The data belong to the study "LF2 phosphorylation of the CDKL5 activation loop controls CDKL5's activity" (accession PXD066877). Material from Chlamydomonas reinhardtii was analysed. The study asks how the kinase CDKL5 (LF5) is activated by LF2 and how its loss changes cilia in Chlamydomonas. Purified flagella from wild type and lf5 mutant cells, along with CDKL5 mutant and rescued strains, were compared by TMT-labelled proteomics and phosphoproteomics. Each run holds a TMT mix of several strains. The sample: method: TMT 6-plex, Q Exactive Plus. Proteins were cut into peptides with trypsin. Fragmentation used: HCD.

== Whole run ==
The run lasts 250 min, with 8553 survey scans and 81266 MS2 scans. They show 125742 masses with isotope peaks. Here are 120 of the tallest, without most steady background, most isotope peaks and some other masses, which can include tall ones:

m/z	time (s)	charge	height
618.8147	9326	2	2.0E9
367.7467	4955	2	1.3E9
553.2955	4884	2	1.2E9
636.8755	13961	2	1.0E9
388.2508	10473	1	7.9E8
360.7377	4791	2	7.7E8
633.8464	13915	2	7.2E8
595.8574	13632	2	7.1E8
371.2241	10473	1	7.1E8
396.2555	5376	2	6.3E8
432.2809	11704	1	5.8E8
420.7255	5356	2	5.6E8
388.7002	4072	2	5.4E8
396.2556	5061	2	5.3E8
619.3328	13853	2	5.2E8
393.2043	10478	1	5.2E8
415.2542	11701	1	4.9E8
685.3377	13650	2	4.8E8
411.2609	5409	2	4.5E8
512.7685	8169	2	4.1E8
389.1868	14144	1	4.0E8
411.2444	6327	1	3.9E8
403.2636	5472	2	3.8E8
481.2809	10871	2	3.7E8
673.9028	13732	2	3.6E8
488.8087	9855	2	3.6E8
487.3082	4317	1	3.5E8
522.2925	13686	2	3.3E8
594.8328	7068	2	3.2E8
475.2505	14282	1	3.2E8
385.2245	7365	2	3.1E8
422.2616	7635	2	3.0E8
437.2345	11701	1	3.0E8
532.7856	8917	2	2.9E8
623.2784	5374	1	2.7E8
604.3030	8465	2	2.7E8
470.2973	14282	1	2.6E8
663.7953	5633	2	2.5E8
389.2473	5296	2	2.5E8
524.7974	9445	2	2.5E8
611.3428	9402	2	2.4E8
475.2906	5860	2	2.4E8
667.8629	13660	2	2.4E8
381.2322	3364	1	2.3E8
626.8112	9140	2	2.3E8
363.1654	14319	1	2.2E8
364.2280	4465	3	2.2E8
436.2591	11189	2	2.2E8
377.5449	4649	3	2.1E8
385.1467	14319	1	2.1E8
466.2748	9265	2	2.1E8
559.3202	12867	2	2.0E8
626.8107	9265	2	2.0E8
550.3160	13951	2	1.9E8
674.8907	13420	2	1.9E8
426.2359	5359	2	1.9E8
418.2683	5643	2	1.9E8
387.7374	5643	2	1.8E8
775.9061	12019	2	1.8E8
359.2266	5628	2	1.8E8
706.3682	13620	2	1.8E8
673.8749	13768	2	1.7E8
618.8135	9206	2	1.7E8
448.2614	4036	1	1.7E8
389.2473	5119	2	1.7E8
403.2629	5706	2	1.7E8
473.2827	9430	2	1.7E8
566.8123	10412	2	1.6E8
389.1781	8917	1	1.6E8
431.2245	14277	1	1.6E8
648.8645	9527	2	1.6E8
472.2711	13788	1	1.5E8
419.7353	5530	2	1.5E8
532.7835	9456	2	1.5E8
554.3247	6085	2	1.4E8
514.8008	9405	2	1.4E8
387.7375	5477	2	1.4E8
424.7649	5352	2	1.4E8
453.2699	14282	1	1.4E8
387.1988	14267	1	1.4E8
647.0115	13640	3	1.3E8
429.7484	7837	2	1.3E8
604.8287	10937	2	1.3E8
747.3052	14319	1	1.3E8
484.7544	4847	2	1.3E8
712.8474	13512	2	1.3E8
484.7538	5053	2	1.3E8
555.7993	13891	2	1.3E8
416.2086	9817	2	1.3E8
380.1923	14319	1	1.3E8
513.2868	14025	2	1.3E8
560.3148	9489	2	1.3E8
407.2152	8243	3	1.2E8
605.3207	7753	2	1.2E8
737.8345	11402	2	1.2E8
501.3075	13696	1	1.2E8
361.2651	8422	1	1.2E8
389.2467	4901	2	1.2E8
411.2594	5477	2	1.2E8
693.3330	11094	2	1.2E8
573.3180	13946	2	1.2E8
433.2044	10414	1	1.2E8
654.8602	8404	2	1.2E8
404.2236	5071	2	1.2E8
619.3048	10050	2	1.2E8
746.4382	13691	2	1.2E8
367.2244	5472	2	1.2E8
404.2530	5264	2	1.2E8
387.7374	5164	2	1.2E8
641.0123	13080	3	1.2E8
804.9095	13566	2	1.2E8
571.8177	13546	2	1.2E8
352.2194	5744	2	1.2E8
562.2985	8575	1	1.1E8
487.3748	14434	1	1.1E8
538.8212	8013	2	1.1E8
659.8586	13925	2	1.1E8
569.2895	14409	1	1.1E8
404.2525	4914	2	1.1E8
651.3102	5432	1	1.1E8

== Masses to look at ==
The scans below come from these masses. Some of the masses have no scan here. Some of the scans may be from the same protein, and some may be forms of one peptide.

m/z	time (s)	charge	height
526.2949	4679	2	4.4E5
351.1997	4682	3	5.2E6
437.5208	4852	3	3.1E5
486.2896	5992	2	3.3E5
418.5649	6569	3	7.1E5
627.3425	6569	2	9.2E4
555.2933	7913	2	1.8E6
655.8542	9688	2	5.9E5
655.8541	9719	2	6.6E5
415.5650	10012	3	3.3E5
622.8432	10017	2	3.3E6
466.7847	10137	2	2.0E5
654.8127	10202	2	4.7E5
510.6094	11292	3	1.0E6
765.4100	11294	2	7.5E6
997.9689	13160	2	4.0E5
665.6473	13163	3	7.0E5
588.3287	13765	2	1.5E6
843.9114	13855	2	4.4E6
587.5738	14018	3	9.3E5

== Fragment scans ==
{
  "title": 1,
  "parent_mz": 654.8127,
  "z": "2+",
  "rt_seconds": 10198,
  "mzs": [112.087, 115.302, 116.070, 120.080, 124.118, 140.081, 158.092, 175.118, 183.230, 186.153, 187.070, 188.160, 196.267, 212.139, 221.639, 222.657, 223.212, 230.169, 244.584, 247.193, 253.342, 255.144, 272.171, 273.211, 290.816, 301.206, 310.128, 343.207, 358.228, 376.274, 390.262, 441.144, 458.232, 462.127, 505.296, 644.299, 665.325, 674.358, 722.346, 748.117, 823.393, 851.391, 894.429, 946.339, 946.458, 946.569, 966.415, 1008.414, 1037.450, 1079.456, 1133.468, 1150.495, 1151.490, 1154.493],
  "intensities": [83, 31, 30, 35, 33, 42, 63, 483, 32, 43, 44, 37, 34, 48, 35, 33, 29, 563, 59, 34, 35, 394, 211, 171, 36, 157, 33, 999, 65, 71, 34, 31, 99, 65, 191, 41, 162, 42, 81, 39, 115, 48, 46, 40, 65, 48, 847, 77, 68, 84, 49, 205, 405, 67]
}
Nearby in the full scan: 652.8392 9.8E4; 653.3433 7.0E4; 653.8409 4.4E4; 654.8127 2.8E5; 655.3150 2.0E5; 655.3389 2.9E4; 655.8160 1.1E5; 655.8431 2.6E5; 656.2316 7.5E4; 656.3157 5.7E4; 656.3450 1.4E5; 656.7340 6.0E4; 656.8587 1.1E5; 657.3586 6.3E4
First choice: (tmt)-AGFC(cam)GEDAPR
Reliability: 99%
Close rivals: none close
Protein: Actin-related protein (ACT2, O24426)
Assignments: 112.087 is R-NH3 immonium, 120.080 is F immonium, 158.092 is y1-NH3, 175.118 is y1, 187.070 is int. GE, 230.169 is cleaved tag, 255.144 is y2-NH3, 272.171 is y2, 273.211 is a1, 301.206 is b1, 343.207 is y3, 358.228 is b2, 458.232 is y4, 462.127 is int. C(cam)GED, 505.296 is b3, 644.299 is y6, 665.325 is b4, 722.346 is b5, 823.393 is a6, 851.391 is b6, 966.415 is b7, 1008.414 is y9, 1037.450 is b8

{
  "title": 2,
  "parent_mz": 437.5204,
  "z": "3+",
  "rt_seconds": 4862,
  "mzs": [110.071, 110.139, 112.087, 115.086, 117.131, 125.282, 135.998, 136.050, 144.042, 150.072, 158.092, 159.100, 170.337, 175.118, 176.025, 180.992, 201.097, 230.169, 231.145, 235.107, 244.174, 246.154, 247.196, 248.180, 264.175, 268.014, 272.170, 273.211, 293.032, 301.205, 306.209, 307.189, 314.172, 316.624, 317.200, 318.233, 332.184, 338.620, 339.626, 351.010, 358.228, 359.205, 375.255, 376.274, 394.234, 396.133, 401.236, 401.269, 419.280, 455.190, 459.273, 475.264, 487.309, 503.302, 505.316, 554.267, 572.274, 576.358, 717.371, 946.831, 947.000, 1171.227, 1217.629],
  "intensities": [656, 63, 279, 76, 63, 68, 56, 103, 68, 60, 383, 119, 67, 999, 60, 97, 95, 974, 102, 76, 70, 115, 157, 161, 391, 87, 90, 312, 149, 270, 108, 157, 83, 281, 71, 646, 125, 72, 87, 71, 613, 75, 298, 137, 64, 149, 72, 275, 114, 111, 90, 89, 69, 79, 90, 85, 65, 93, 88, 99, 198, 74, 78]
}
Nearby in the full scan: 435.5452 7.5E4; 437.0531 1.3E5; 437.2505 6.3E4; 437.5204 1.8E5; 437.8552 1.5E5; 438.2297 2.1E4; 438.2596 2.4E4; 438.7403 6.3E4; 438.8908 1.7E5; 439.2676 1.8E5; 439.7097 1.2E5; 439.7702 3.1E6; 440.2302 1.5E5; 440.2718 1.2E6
First choice: no peptide assigned

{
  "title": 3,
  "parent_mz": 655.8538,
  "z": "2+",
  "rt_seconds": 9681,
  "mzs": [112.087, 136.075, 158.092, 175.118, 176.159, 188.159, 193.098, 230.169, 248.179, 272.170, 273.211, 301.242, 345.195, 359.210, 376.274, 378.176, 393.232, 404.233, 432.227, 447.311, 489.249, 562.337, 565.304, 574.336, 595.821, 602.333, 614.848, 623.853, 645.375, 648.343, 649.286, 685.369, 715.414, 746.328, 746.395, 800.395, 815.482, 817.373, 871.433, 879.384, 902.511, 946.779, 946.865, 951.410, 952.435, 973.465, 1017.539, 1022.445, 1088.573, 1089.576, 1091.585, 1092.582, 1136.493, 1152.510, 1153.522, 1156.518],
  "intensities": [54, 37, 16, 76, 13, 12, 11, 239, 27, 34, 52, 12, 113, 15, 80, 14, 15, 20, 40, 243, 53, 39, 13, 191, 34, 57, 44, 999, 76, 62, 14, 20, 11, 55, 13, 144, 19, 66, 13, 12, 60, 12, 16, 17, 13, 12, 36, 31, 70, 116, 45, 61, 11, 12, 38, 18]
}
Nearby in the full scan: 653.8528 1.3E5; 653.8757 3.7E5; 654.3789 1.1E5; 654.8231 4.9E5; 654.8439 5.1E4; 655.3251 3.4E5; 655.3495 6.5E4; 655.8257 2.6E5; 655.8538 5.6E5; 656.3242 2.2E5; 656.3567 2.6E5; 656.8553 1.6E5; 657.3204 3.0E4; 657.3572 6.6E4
First choice: (tmt)-DSGIM(ox)DAK(tmt)
Reliability: 90%
Close rivals: none close
Protein: Flagellar associated protein (CHLRE_02g147050v5, A0A2K3E3N1)
Assignments: 230.169 is cleaved tag, 345.195 is b1, 376.274 is y1, 404.233 is a2, 432.227 is b2, 447.311 is y2, 489.249 is b3, 562.337 is y3, 574.336 is a4, 602.333 is b4, 623.853 is p-CH4SO^2, 645.375 is y4-CH4SO, 685.369 is b5-CH4SO, 800.395 is b6-CH4SO, 815.482 is y6-CH4SO, 871.433 is b7-CH4SO, 902.511 is y7-CH4SO

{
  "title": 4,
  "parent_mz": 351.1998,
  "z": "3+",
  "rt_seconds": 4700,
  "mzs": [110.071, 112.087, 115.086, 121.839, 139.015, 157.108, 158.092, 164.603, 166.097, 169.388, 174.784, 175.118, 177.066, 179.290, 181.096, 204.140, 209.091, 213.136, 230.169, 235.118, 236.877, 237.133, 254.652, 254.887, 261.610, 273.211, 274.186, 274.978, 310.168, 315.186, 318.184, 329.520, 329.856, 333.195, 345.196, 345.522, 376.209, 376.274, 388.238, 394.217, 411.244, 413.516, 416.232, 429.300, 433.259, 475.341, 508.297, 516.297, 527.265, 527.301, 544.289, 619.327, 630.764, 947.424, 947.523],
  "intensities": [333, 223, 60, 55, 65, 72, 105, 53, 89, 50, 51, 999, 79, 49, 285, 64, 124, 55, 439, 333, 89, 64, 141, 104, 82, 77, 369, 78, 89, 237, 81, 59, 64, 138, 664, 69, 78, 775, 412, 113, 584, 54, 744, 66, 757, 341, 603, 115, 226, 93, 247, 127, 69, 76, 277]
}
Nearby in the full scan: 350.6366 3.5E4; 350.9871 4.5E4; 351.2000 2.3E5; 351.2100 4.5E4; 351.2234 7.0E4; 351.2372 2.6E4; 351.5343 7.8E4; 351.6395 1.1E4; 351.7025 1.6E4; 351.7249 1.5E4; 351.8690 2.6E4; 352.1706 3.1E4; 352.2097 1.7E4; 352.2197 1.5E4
First choice: (tmt)-DAQPHVR
Reliability: 95%
Close rivals: none close
Protein: TOG domain-containing protein (CHLRE_14g633750v5, A0A2K3CZ10)
Assignments: 110.071 is H immonium, 112.087 is R-NH3 immonium, 157.108 is y1-H2O, 158.092 is y1-NH3, 175.118 is y1, 230.169 is cleaved tag, 235.118 is int. PH, 237.133 is int. HV, 254.652 is y4^2, 274.186 is y2, 310.168 is y5-NH3^2, 345.196 is b1, 345.522 is p-NH3^3, 388.238 is a2, 394.217 is y3-NH3, 411.244 is y3, 416.232 is b2, 508.297 is y4, 516.297 is a3, 527.265 is b3-NH3, 544.289 is b3, 619.327 is y5-NH3

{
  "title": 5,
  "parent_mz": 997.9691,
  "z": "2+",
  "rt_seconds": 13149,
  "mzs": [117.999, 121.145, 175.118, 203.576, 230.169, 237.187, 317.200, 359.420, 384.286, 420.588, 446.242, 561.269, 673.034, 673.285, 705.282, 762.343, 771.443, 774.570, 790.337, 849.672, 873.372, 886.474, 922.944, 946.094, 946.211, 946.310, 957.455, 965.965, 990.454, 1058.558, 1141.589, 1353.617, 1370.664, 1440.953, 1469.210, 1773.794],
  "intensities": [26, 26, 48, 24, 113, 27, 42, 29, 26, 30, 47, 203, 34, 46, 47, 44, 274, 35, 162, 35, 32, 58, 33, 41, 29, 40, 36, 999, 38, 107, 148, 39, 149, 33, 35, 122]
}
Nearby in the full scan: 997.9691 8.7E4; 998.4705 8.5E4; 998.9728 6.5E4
First choice: (tmt)-SEDNDM(ox)ATDNAVAALGR
Reliability: 99%
Close rivals: none close
Protein: TOG domain-containing protein (CHLRE_14g633750v5, A0A2K3CZ10)
Assignments: 175.118 is y1, 230.169 is cleaved tag, 317.200 is b1, 446.242 is b2, 561.269 is b3, 762.343 is a5, 771.443 is y8, 790.337 is b5, 873.372 is b6-CH4SO, 886.474 is y9, 965.965 is p-CH4SO^2, 1058.558 is y11, 1141.589 is y12-CH4SO, 1370.664 is y14-CH4SO

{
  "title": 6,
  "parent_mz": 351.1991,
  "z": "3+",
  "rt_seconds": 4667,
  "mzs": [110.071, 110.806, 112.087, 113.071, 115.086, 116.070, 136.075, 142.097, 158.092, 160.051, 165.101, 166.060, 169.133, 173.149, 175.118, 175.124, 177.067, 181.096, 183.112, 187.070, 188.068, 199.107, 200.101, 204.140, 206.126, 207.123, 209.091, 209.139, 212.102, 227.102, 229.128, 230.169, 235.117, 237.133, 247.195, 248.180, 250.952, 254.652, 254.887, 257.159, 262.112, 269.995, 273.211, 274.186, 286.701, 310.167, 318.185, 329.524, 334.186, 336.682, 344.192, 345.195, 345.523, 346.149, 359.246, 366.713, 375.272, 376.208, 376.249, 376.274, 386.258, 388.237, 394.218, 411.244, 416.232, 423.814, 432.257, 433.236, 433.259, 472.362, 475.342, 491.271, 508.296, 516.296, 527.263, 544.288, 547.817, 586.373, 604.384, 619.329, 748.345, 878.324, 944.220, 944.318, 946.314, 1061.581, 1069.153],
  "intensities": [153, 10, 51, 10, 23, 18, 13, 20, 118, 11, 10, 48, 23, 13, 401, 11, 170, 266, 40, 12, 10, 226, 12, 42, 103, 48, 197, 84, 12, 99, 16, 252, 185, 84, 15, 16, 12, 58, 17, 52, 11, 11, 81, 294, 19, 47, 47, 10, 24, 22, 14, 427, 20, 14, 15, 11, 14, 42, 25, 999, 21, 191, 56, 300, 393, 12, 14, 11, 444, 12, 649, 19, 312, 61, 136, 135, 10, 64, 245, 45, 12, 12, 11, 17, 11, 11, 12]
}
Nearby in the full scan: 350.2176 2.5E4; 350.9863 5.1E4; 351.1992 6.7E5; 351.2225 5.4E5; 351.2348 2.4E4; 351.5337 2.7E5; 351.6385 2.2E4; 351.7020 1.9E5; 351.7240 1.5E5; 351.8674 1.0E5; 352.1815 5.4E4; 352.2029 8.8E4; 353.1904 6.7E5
Same precursor as scan 4. The peaks in common include that scan's b1, b2, b3, y1, y2, y3, y4 and y4^2.
First choice: (tmt)-DAQPHVR
Reliability: 95%
Close rivals: none close
Protein: TOG domain-containing protein (CHLRE_14g633750v5, A0A2K3CZ10)
Assignments: 110.071 is H immonium, 112.087 is R-NH3 immonium, 158.092 is y1-NH3, 175.118 is y1, 206.126 is y3^2, 230.169 is cleaved tag, 254.652 is y4^2, 257.159 is y2-NH3, 274.186 is y2, 310.167 is y5-NH3^2, 334.186 is int. PHV, 345.195 is b1, 345.523 is p-NH3^3, 388.237 is a2, 394.218 is y3-NH3, 411.244 is y3, 416.232 is b2, 491.271 is y4-NH3, 508.296 is y4, 516.296 is a3, 527.263 is b3-NH3, 544.288 is b3, 619.329 is y5-NH3

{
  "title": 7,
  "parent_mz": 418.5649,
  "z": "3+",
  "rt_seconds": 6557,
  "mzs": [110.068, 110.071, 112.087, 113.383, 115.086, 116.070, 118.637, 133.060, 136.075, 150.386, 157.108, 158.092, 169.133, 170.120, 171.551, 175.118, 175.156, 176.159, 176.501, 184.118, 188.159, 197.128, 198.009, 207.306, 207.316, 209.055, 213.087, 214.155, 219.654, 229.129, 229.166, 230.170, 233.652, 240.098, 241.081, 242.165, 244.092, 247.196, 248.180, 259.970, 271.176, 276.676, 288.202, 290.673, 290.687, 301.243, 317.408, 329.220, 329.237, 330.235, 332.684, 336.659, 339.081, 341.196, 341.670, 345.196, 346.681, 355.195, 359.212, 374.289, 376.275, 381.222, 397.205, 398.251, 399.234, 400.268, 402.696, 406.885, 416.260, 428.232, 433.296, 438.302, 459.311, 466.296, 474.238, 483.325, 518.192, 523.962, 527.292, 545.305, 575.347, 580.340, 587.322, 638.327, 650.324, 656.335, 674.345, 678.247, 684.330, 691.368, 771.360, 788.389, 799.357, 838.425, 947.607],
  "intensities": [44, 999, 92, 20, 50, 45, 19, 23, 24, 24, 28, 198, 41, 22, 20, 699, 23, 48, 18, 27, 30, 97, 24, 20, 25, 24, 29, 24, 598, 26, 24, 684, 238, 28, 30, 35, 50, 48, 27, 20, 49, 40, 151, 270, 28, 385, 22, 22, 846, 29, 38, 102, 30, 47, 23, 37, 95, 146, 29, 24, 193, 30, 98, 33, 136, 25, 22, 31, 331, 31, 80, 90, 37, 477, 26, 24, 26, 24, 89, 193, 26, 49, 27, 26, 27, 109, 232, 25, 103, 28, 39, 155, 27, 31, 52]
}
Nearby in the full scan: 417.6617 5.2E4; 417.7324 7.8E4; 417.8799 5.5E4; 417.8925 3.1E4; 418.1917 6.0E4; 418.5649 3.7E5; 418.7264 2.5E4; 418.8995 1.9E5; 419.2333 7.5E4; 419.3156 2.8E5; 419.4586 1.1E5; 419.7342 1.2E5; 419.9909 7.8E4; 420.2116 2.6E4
First choice: (tmt)-VHNEEQLR
Reliability: 99%
Close rivals: none close
Protein: ATP-grasp domain-containing protein (CHLRE_04g233302v5, A0A2K3DUZ7)
Assignments: 110.071 is H immonium, 112.087 is R-NH3 immonium, 157.108 is y1-H2O, 158.092 is y1-NH3, 175.118 is y1, 230.170 is cleaved tag, 233.652 is b2^2, 244.092 is int. NE, 271.176 is y2-NH3, 288.202 is y2, 290.673 is b3^2, 301.243 is a1, 329.237 is b1, 346.681 is b4-NH3^2, 355.195 is b4^2, 398.251 is y3-H2O, 399.234 is y3-NH3, 416.260 is y3, 438.302 is a2, 466.296 is b2, 527.292 is y4-H2O, 545.305 is y4, 580.340 is b3, 656.335 is y5-H2O, 674.345 is y5, 691.368 is b4-H2O, 771.360 is y6-NH3, 788.389 is y6, 838.425 is b5

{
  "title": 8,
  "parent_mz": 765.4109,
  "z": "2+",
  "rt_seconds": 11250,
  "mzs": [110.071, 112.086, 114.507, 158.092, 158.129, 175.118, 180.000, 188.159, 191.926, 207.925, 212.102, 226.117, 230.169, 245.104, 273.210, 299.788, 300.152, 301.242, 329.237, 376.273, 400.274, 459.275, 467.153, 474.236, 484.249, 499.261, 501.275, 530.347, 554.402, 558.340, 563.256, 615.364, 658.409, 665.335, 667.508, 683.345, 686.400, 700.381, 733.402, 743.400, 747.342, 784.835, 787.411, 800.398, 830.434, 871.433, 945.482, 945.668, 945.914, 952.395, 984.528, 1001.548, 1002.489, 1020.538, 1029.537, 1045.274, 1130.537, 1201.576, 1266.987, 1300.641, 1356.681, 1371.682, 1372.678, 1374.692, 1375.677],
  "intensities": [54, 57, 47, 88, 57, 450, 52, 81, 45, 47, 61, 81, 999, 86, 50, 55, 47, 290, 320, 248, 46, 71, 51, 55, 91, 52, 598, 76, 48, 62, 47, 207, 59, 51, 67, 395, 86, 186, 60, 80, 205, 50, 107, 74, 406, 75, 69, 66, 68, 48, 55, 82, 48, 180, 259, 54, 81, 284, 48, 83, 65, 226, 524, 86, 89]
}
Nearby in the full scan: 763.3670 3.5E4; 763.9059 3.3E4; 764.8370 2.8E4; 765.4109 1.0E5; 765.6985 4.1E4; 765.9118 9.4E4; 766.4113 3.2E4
First choice: (tmt)-VAGAGDSLEPQTR
Reliability: 99%
Close rivals: none close
Protein: TOG domain-containing protein (CHLRE_14g633750v5, A0A2K3CZ10)
Assignments: 112.086 is R-NH3 immonium, 158.092 is y1-NH3, 175.118 is y1, 230.169 is cleaved tag, 301.242 is a1, 329.237 is b1, 400.274 is b2, 484.249 is y4-NH3, 501.275 is y4, 700.381 is b6, 743.400 is y6, 787.411 is b7, 830.434 is y7, 1001.548 is a9, 1002.489 is y9, 1029.537 is b9, 1130.537 is y11, 1201.576 is y12

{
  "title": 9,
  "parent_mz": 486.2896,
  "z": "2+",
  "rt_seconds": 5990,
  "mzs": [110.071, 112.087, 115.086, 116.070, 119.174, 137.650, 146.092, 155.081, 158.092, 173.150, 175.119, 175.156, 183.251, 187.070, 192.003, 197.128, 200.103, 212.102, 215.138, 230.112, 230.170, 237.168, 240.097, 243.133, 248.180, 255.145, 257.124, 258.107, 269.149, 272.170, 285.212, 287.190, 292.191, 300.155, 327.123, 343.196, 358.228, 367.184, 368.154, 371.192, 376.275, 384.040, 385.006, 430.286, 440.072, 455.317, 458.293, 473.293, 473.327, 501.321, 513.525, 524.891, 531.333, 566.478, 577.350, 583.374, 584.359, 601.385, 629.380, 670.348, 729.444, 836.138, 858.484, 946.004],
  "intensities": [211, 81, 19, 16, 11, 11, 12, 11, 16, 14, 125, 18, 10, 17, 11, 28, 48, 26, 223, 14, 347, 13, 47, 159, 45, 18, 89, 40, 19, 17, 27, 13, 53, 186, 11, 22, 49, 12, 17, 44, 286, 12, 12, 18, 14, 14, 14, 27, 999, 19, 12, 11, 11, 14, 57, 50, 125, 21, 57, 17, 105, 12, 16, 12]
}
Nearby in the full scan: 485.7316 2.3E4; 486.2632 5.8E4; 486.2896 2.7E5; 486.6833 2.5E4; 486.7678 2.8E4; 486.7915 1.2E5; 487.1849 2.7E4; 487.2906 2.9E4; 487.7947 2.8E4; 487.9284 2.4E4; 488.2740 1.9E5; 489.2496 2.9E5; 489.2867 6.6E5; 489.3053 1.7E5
First choice: IEGAQPK(tmt)
Reliability: 99%
Close rivals: none close
Protein: Flagellar associated protein (CHLRE_02g147050v5, A0A2K3E3N1)
Assignments: 187.070 is int. EG, 200.103 is int. AQ, 215.138 is a2, 230.170 is cleaved tag, 240.097 is int. EGA-H2O, 243.133 is b2, 257.124 is int. GAQ, 258.107 is int. EGA, 300.155 is b3, 343.196 is a4, 371.192 is b4, 376.275 is y1, 455.317 is y2-H2O, 473.327 is y2, 583.374 is y3-H2O, 584.359 is y3-NH3, 601.385 is y3, 729.444 is y5, 858.484 is y6

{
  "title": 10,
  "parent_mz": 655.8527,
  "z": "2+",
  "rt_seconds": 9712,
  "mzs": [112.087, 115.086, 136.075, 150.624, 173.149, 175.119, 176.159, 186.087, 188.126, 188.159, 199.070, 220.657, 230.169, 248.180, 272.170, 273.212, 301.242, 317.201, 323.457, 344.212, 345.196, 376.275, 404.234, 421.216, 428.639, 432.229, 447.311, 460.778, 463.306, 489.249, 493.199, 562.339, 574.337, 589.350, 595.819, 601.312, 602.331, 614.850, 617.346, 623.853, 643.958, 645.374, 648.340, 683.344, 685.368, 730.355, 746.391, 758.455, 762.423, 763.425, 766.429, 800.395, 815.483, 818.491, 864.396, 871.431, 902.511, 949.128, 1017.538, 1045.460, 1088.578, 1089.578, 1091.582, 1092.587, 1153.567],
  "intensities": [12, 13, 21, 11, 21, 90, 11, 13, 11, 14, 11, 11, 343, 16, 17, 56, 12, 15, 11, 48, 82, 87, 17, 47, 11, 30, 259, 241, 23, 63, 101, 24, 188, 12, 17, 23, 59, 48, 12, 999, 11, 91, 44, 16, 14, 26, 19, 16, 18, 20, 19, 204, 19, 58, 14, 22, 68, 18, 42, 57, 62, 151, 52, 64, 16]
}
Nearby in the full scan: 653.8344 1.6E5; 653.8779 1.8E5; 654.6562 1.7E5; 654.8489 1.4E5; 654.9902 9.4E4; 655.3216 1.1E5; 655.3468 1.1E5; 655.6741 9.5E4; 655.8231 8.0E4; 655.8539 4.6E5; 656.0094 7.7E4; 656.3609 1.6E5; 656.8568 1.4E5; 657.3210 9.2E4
Same precursor as scan 3. Recurring here: that scan's b1, b2, b3, b4, y1, y2 and y3.
First choice: (tmt)-DSGIM(ox)DAK(tmt)
Reliability: 85%
Close rivals: none close
Protein: Flagellar associated protein (CHLRE_02g147050v5, A0A2K3E3N1)
Assignments: 230.169 is cleaved tag, 317.201 is a1, 345.196 is b1, 376.275 is y1, 404.234 is a2, 432.229 is b2, 447.311 is y2, 489.249 is b3, 562.339 is y3, 574.337 is a4, 602.331 is b4, 623.853 is p-CH4SO^2, 645.374 is y4-CH4SO, 685.368 is b5-CH4SO, 758.455 is y5-CH4SO, 800.395 is b6-CH4SO, 815.483 is y6-CH4SO, 864.396 is b6, 871.431 is b7-CH4SO, 902.511 is y7-CH4SO

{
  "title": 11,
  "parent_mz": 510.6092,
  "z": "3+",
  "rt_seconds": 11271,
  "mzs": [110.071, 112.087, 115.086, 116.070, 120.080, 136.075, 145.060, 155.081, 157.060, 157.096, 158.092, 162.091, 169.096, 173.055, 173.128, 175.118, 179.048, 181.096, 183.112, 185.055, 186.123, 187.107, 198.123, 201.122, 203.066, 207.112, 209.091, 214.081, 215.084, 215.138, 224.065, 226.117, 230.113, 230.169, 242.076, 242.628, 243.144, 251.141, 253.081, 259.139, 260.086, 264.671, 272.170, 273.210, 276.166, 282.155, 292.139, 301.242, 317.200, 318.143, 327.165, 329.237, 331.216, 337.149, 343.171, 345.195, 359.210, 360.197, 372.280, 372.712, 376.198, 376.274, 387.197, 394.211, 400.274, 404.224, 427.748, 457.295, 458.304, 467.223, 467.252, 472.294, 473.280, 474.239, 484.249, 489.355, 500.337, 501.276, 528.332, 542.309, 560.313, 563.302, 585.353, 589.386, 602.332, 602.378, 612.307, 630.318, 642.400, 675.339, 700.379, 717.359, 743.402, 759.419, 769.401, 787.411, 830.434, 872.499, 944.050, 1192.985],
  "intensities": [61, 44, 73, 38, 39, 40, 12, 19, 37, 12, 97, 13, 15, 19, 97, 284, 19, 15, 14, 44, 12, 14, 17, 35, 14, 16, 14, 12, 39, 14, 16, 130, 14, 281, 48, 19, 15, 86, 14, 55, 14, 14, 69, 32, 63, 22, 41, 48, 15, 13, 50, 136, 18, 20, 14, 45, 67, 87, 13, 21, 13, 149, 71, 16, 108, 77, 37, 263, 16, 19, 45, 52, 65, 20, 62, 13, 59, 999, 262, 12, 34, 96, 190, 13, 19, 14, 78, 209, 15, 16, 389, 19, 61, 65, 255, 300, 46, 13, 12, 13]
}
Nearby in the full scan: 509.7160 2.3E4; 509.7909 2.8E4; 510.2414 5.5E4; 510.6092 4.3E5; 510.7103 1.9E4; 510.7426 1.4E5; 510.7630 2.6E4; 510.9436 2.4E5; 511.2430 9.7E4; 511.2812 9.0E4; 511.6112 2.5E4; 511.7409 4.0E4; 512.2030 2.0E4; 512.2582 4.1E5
Same neutral mass as scan 8, in a different charge state and at about the same time. Shared peaks include that scan's b1, b2, b6, b7, y1, y4, y6 and y7.
First choice: (tmt)-VAGAGDSLEPQTR
Reliability: 99%
Close rivals: none close
Protein: TOG domain-containing protein (CHLRE_14g633750v5, A0A2K3CZ10)
Assignments: 112.087 is R-NH3 immonium, 145.060 is int. GD-CO, 158.092 is y1-NH3, 173.055 is int. GD, 173.128 is int. SL-CO, 175.118 is y1, 183.112 is int. SL-H2O, 185.055 is int. DS-H2O, 198.123 is int. PQ-CO, 201.122 is int. SL, 203.066 is int. DS, 226.117 is int. PQ, 230.113 is int. QT, 230.169 is cleaved tag, 242.076 is int. GDS-H2O, 242.628 is y4-NH3^2, 251.141 is y4^2, 259.139 is y2-NH3, 260.086 is int. GDS, 276.166 is y2, 301.242 is a1, 327.165 is int. PQT, 329.237 is b1, 372.280 is a2, 387.197 is y3-NH3, 400.274 is b2, 404.224 is y3, 457.295 is b3, 484.249 is y4-NH3, 500.337 is a4, 501.276 is y4, 528.332 is b4, 585.353 is b5, 612.307 is y5-H2O, 630.318 is y5, 700.379 is b6, 743.402 is y6, 759.419 is a7, 769.401 is b7-H2O, 787.411 is b7, 830.434 is y7

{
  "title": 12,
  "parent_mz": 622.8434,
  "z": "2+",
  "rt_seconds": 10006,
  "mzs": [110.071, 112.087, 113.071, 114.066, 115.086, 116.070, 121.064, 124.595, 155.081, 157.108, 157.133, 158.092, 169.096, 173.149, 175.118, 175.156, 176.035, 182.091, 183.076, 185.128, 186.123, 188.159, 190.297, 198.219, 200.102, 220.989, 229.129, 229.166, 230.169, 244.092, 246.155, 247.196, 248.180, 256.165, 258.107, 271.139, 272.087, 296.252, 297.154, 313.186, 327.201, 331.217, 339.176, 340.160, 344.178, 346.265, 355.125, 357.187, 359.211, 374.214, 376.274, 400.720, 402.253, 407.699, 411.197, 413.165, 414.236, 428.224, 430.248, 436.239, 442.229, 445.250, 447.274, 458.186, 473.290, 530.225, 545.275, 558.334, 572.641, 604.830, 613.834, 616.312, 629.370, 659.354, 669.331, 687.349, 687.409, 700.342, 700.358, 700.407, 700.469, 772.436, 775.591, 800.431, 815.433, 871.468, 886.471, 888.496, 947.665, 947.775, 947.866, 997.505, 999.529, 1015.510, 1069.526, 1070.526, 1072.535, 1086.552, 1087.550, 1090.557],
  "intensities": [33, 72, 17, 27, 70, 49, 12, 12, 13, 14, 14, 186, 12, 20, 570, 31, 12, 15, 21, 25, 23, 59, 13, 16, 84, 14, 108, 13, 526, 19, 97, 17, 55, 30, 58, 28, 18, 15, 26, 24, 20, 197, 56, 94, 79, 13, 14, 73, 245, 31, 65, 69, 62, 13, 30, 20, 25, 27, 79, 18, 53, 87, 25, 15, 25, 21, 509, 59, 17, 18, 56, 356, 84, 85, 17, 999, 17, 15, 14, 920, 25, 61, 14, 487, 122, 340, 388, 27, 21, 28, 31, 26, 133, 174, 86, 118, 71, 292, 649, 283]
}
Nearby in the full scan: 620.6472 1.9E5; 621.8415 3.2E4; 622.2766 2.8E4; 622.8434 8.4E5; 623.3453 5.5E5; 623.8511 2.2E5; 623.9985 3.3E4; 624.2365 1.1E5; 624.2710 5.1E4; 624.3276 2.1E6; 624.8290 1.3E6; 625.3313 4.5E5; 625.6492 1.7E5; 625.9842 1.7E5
First choice: (tmt)-EADAALAQAR
Reliability: 99%
Close rivals: none close
Protein: Uncharacterized protein (CHLRE_16g669000v5, A0A2K3CUC8)
Assignments: 112.087 is R-NH3 immonium, 157.108 is y1-H2O, 157.133 is int. AL-CO, 158.092 is y1-NH3, 175.118 is y1, 185.128 is int. AL, 200.102 is int. AQ, 229.129 is y2-NH3, 230.169 is cleaved tag, 246.155 is y2, 256.165 is int. AAL, 258.107 is int. ADA, 271.139 is int. AQA, 313.186 is int. LAQ, 327.201 is int. AALA, 331.217 is a1, 357.187 is y3-NH3, 359.211 is b1, 374.214 is y3, 402.253 is a2, 428.224 is y4-NH3, 430.248 is b2, 445.250 is y4, 545.275 is b3, 558.334 is y5, 613.834 is p-H2O^2, 616.312 is b4, 629.370 is y6, 659.354 is a5, 687.349 is b5, 700.407 is y7, 772.436 is a6, 800.431 is b6, 815.433 is y8, 871.468 is b7, 886.471 is y9, 999.529 is b8

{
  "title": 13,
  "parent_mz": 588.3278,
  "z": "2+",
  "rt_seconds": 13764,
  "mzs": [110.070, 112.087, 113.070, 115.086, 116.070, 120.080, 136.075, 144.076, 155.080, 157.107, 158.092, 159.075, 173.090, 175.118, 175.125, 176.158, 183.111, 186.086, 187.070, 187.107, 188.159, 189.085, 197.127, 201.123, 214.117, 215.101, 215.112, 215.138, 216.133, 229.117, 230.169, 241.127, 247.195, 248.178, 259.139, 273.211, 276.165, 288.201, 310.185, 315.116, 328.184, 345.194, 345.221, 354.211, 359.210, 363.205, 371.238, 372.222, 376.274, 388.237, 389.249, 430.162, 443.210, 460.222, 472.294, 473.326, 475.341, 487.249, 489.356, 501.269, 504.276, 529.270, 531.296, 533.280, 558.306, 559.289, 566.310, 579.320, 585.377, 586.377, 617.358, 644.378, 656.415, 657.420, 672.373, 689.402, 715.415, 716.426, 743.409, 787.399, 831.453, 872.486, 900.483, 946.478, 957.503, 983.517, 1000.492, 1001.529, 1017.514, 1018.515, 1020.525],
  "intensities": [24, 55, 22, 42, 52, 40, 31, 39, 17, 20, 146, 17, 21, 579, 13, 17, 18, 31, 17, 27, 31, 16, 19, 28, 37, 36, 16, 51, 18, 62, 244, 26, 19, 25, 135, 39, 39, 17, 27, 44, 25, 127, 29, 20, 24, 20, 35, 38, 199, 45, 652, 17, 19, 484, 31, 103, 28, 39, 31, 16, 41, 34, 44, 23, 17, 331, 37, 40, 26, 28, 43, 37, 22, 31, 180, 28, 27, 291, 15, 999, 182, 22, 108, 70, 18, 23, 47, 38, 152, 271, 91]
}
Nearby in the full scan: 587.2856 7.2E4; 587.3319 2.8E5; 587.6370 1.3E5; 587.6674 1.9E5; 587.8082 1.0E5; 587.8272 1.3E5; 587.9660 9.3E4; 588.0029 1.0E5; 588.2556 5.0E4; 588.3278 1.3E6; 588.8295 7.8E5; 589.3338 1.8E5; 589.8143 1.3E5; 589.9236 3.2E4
First choice: (tmt)-DDVLDLTR
Reliability: 99%
Close rivals: none close
Protein: histidine kinase (CHLRE_17g733150v5, A0A2K3CR54)
Assignments: 112.087 is R-NH3 immonium, 157.107 is y1-H2O, 158.092 is y1-NH3, 175.118 is y1, 187.107 is int. DV-CO, 197.127 is int. LT-H2O, 201.123 is int. LD-CO, 215.101 is int. DV, 215.138 is int. LT, 229.117 is int. LD, 230.169 is cleaved tag, 259.139 is y2-NH3, 276.165 is y2, 328.184 is int. DVL, 345.194 is b1, 371.238 is y3-H2O, 372.222 is y3-NH3, 389.249 is y3, 443.210 is int. DVLD, 460.222 is b2, 487.249 is y4-NH3, 504.276 is y4, 531.296 is a3, 559.289 is b3, 579.320 is p-H2O^2, 617.358 is y5, 644.378 is a4, 672.373 is b4, 716.426 is y6, 787.399 is b5, 831.453 is y7, 872.486 is a6, 900.483 is b6, 983.517 is b7-H2O, 1001.529 is b7

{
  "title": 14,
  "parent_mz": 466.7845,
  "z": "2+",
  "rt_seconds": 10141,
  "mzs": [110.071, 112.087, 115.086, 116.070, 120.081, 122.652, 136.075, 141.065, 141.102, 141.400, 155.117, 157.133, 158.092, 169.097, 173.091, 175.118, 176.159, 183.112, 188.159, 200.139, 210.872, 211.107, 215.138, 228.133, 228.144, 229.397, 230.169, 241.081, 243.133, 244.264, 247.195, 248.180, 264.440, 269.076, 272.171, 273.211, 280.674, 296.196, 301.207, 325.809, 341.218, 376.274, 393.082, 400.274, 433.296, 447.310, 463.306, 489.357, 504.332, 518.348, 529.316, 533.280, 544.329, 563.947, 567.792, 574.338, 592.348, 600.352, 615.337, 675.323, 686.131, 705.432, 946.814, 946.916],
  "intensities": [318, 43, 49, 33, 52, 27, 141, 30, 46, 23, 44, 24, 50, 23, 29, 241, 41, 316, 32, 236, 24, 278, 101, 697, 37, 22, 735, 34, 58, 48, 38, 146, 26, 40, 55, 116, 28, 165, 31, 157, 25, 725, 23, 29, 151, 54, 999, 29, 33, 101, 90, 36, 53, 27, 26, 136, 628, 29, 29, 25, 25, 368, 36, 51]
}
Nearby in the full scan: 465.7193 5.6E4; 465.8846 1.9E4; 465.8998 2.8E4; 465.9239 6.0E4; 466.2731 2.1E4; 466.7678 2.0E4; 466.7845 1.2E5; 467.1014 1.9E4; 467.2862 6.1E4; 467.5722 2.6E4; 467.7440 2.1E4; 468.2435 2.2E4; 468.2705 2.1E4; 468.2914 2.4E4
First choice: unassigned

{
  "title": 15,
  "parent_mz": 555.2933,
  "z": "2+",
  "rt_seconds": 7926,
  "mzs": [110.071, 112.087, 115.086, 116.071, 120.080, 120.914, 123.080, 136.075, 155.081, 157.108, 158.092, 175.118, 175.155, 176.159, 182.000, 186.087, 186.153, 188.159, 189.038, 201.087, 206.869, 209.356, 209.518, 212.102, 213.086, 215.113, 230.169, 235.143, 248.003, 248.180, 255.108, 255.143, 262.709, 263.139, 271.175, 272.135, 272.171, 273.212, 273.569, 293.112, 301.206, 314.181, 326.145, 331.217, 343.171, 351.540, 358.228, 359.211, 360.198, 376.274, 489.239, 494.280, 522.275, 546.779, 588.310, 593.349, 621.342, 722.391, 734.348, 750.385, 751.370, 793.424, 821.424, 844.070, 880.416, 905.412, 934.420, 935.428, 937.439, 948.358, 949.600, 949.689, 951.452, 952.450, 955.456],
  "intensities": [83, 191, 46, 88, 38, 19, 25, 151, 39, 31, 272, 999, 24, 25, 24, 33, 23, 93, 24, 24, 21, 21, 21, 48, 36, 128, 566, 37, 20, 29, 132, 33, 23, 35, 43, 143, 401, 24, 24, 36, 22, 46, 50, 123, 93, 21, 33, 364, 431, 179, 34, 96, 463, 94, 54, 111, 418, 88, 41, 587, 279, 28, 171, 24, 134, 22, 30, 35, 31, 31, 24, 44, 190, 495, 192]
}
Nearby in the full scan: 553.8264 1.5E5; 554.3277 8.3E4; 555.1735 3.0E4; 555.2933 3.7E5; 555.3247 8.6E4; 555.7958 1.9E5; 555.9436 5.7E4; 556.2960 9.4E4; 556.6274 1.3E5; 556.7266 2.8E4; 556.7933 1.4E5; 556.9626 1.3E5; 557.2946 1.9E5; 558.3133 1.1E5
First choice: (tmt)-EYVEANR
Reliability: 99%
Close rivals: none close
Protein: Uncharacterized protein (CHLRE_16g669000v5, A0A2K3CUC8)
Assignments: 112.087 is R-NH3 immonium, 136.075 is Y immonium, 157.108 is y1-H2O, 158.092 is y1-NH3, 175.118 is y1, 186.087 is int. AN, 201.087 is int. EA, 230.169 is cleaved tag, 235.143 is int. YV-CO, 263.139 is int. YV, 272.135 is y2-NH3, 331.217 is a1, 343.171 is y3-NH3, 359.211 is b1, 360.198 is y3, 489.239 is y4, 494.280 is a2, 522.275 is b2, 546.779 is p-NH3^2, 588.310 is y5, 593.349 is a3, 621.342 is b3, 722.391 is a4, 734.348 is y6-NH3, 750.385 is b4, 751.370 is y6, 793.424 is a5, 821.424 is b5

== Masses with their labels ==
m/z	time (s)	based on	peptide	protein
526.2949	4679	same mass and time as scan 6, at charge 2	(tmt)-DAQPHVR	TOG domain-containing protein (A0A2K3CZ10)
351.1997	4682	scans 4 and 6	(tmt)-DAQPHVR	TOG domain-containing protein (A0A2K3CZ10)
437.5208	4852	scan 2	unassigned	-
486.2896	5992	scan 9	IEGAQPK(tmt)	Flagellar associated protein (A0A2K3E3N1)
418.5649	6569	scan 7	(tmt)-VHNEEQLR	ATP-grasp domain-containing protein (A0A2K3DUZ7)
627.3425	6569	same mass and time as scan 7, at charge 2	(tmt)-VHNEEQLR	ATP-grasp domain-containing protein (A0A2K3DUZ7)
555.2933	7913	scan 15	(tmt)-EYVEANR	Uncharacterized protein (A0A2K3CUC8)
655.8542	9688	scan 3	(tmt)-DSGIM(ox)DAK(tmt)	Flagellar associated protein (A0A2K3E3N1)
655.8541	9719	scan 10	(tmt)-DSGIM(ox)DAK(tmt)	Flagellar associated protein (A0A2K3E3N1)
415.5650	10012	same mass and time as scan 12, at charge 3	(tmt)-EADAALAQAR	Uncharacterized protein (A0A2K3CUC8)
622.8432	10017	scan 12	(tmt)-EADAALAQAR	Uncharacterized protein (A0A2K3CUC8)
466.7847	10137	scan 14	unassigned	-
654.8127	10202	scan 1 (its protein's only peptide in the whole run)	(tmt)-AGFC(cam)GEDAPR	ACT2 (rests on one peptide)
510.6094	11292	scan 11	(tmt)-VAGAGDSLEPQTR	TOG domain-containing protein (A0A2K3CZ10)
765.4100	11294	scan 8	(tmt)-VAGAGDSLEPQTR	TOG domain-containing protein (A0A2K3CZ10)
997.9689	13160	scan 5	(tmt)-SEDNDM(ox)ATDNAVAALGR	TOG domain-containing protein (A0A2K3CZ10)
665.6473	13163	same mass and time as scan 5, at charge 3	(tmt)-SEDNDM(ox)ATDNAVAALGR	TOG domain-containing protein (A0A2K3CZ10)
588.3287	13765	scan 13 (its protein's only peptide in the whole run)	(tmt)-DDVLDLTR	histidine kinase (A0A2K3CR54) (rests on one peptide)
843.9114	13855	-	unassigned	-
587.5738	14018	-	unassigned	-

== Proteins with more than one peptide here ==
- Scans 3, 9 and 10: 2 peptides of Flagellar associated protein (CHLRE_02g147050v5, A0A2K3E3N1). These scans cover residues 44-51 and 100-106 of its 162 residues.
- Scans 4, 5, 6, 8 and 11: 3 peptides of TOG domain-containing protein (CHLRE_14g633750v5, A0A2K3CZ10). These scans cover residues 277-289, 430-436 and 990-1006 of its 1129 residues.
- Scans 12 and 15: 2 peptides of Uncharacterized protein (CHLRE_16g669000v5, A0A2K3CUC8). These scans cover residues 77-86 and 423-429 of its 973 residues.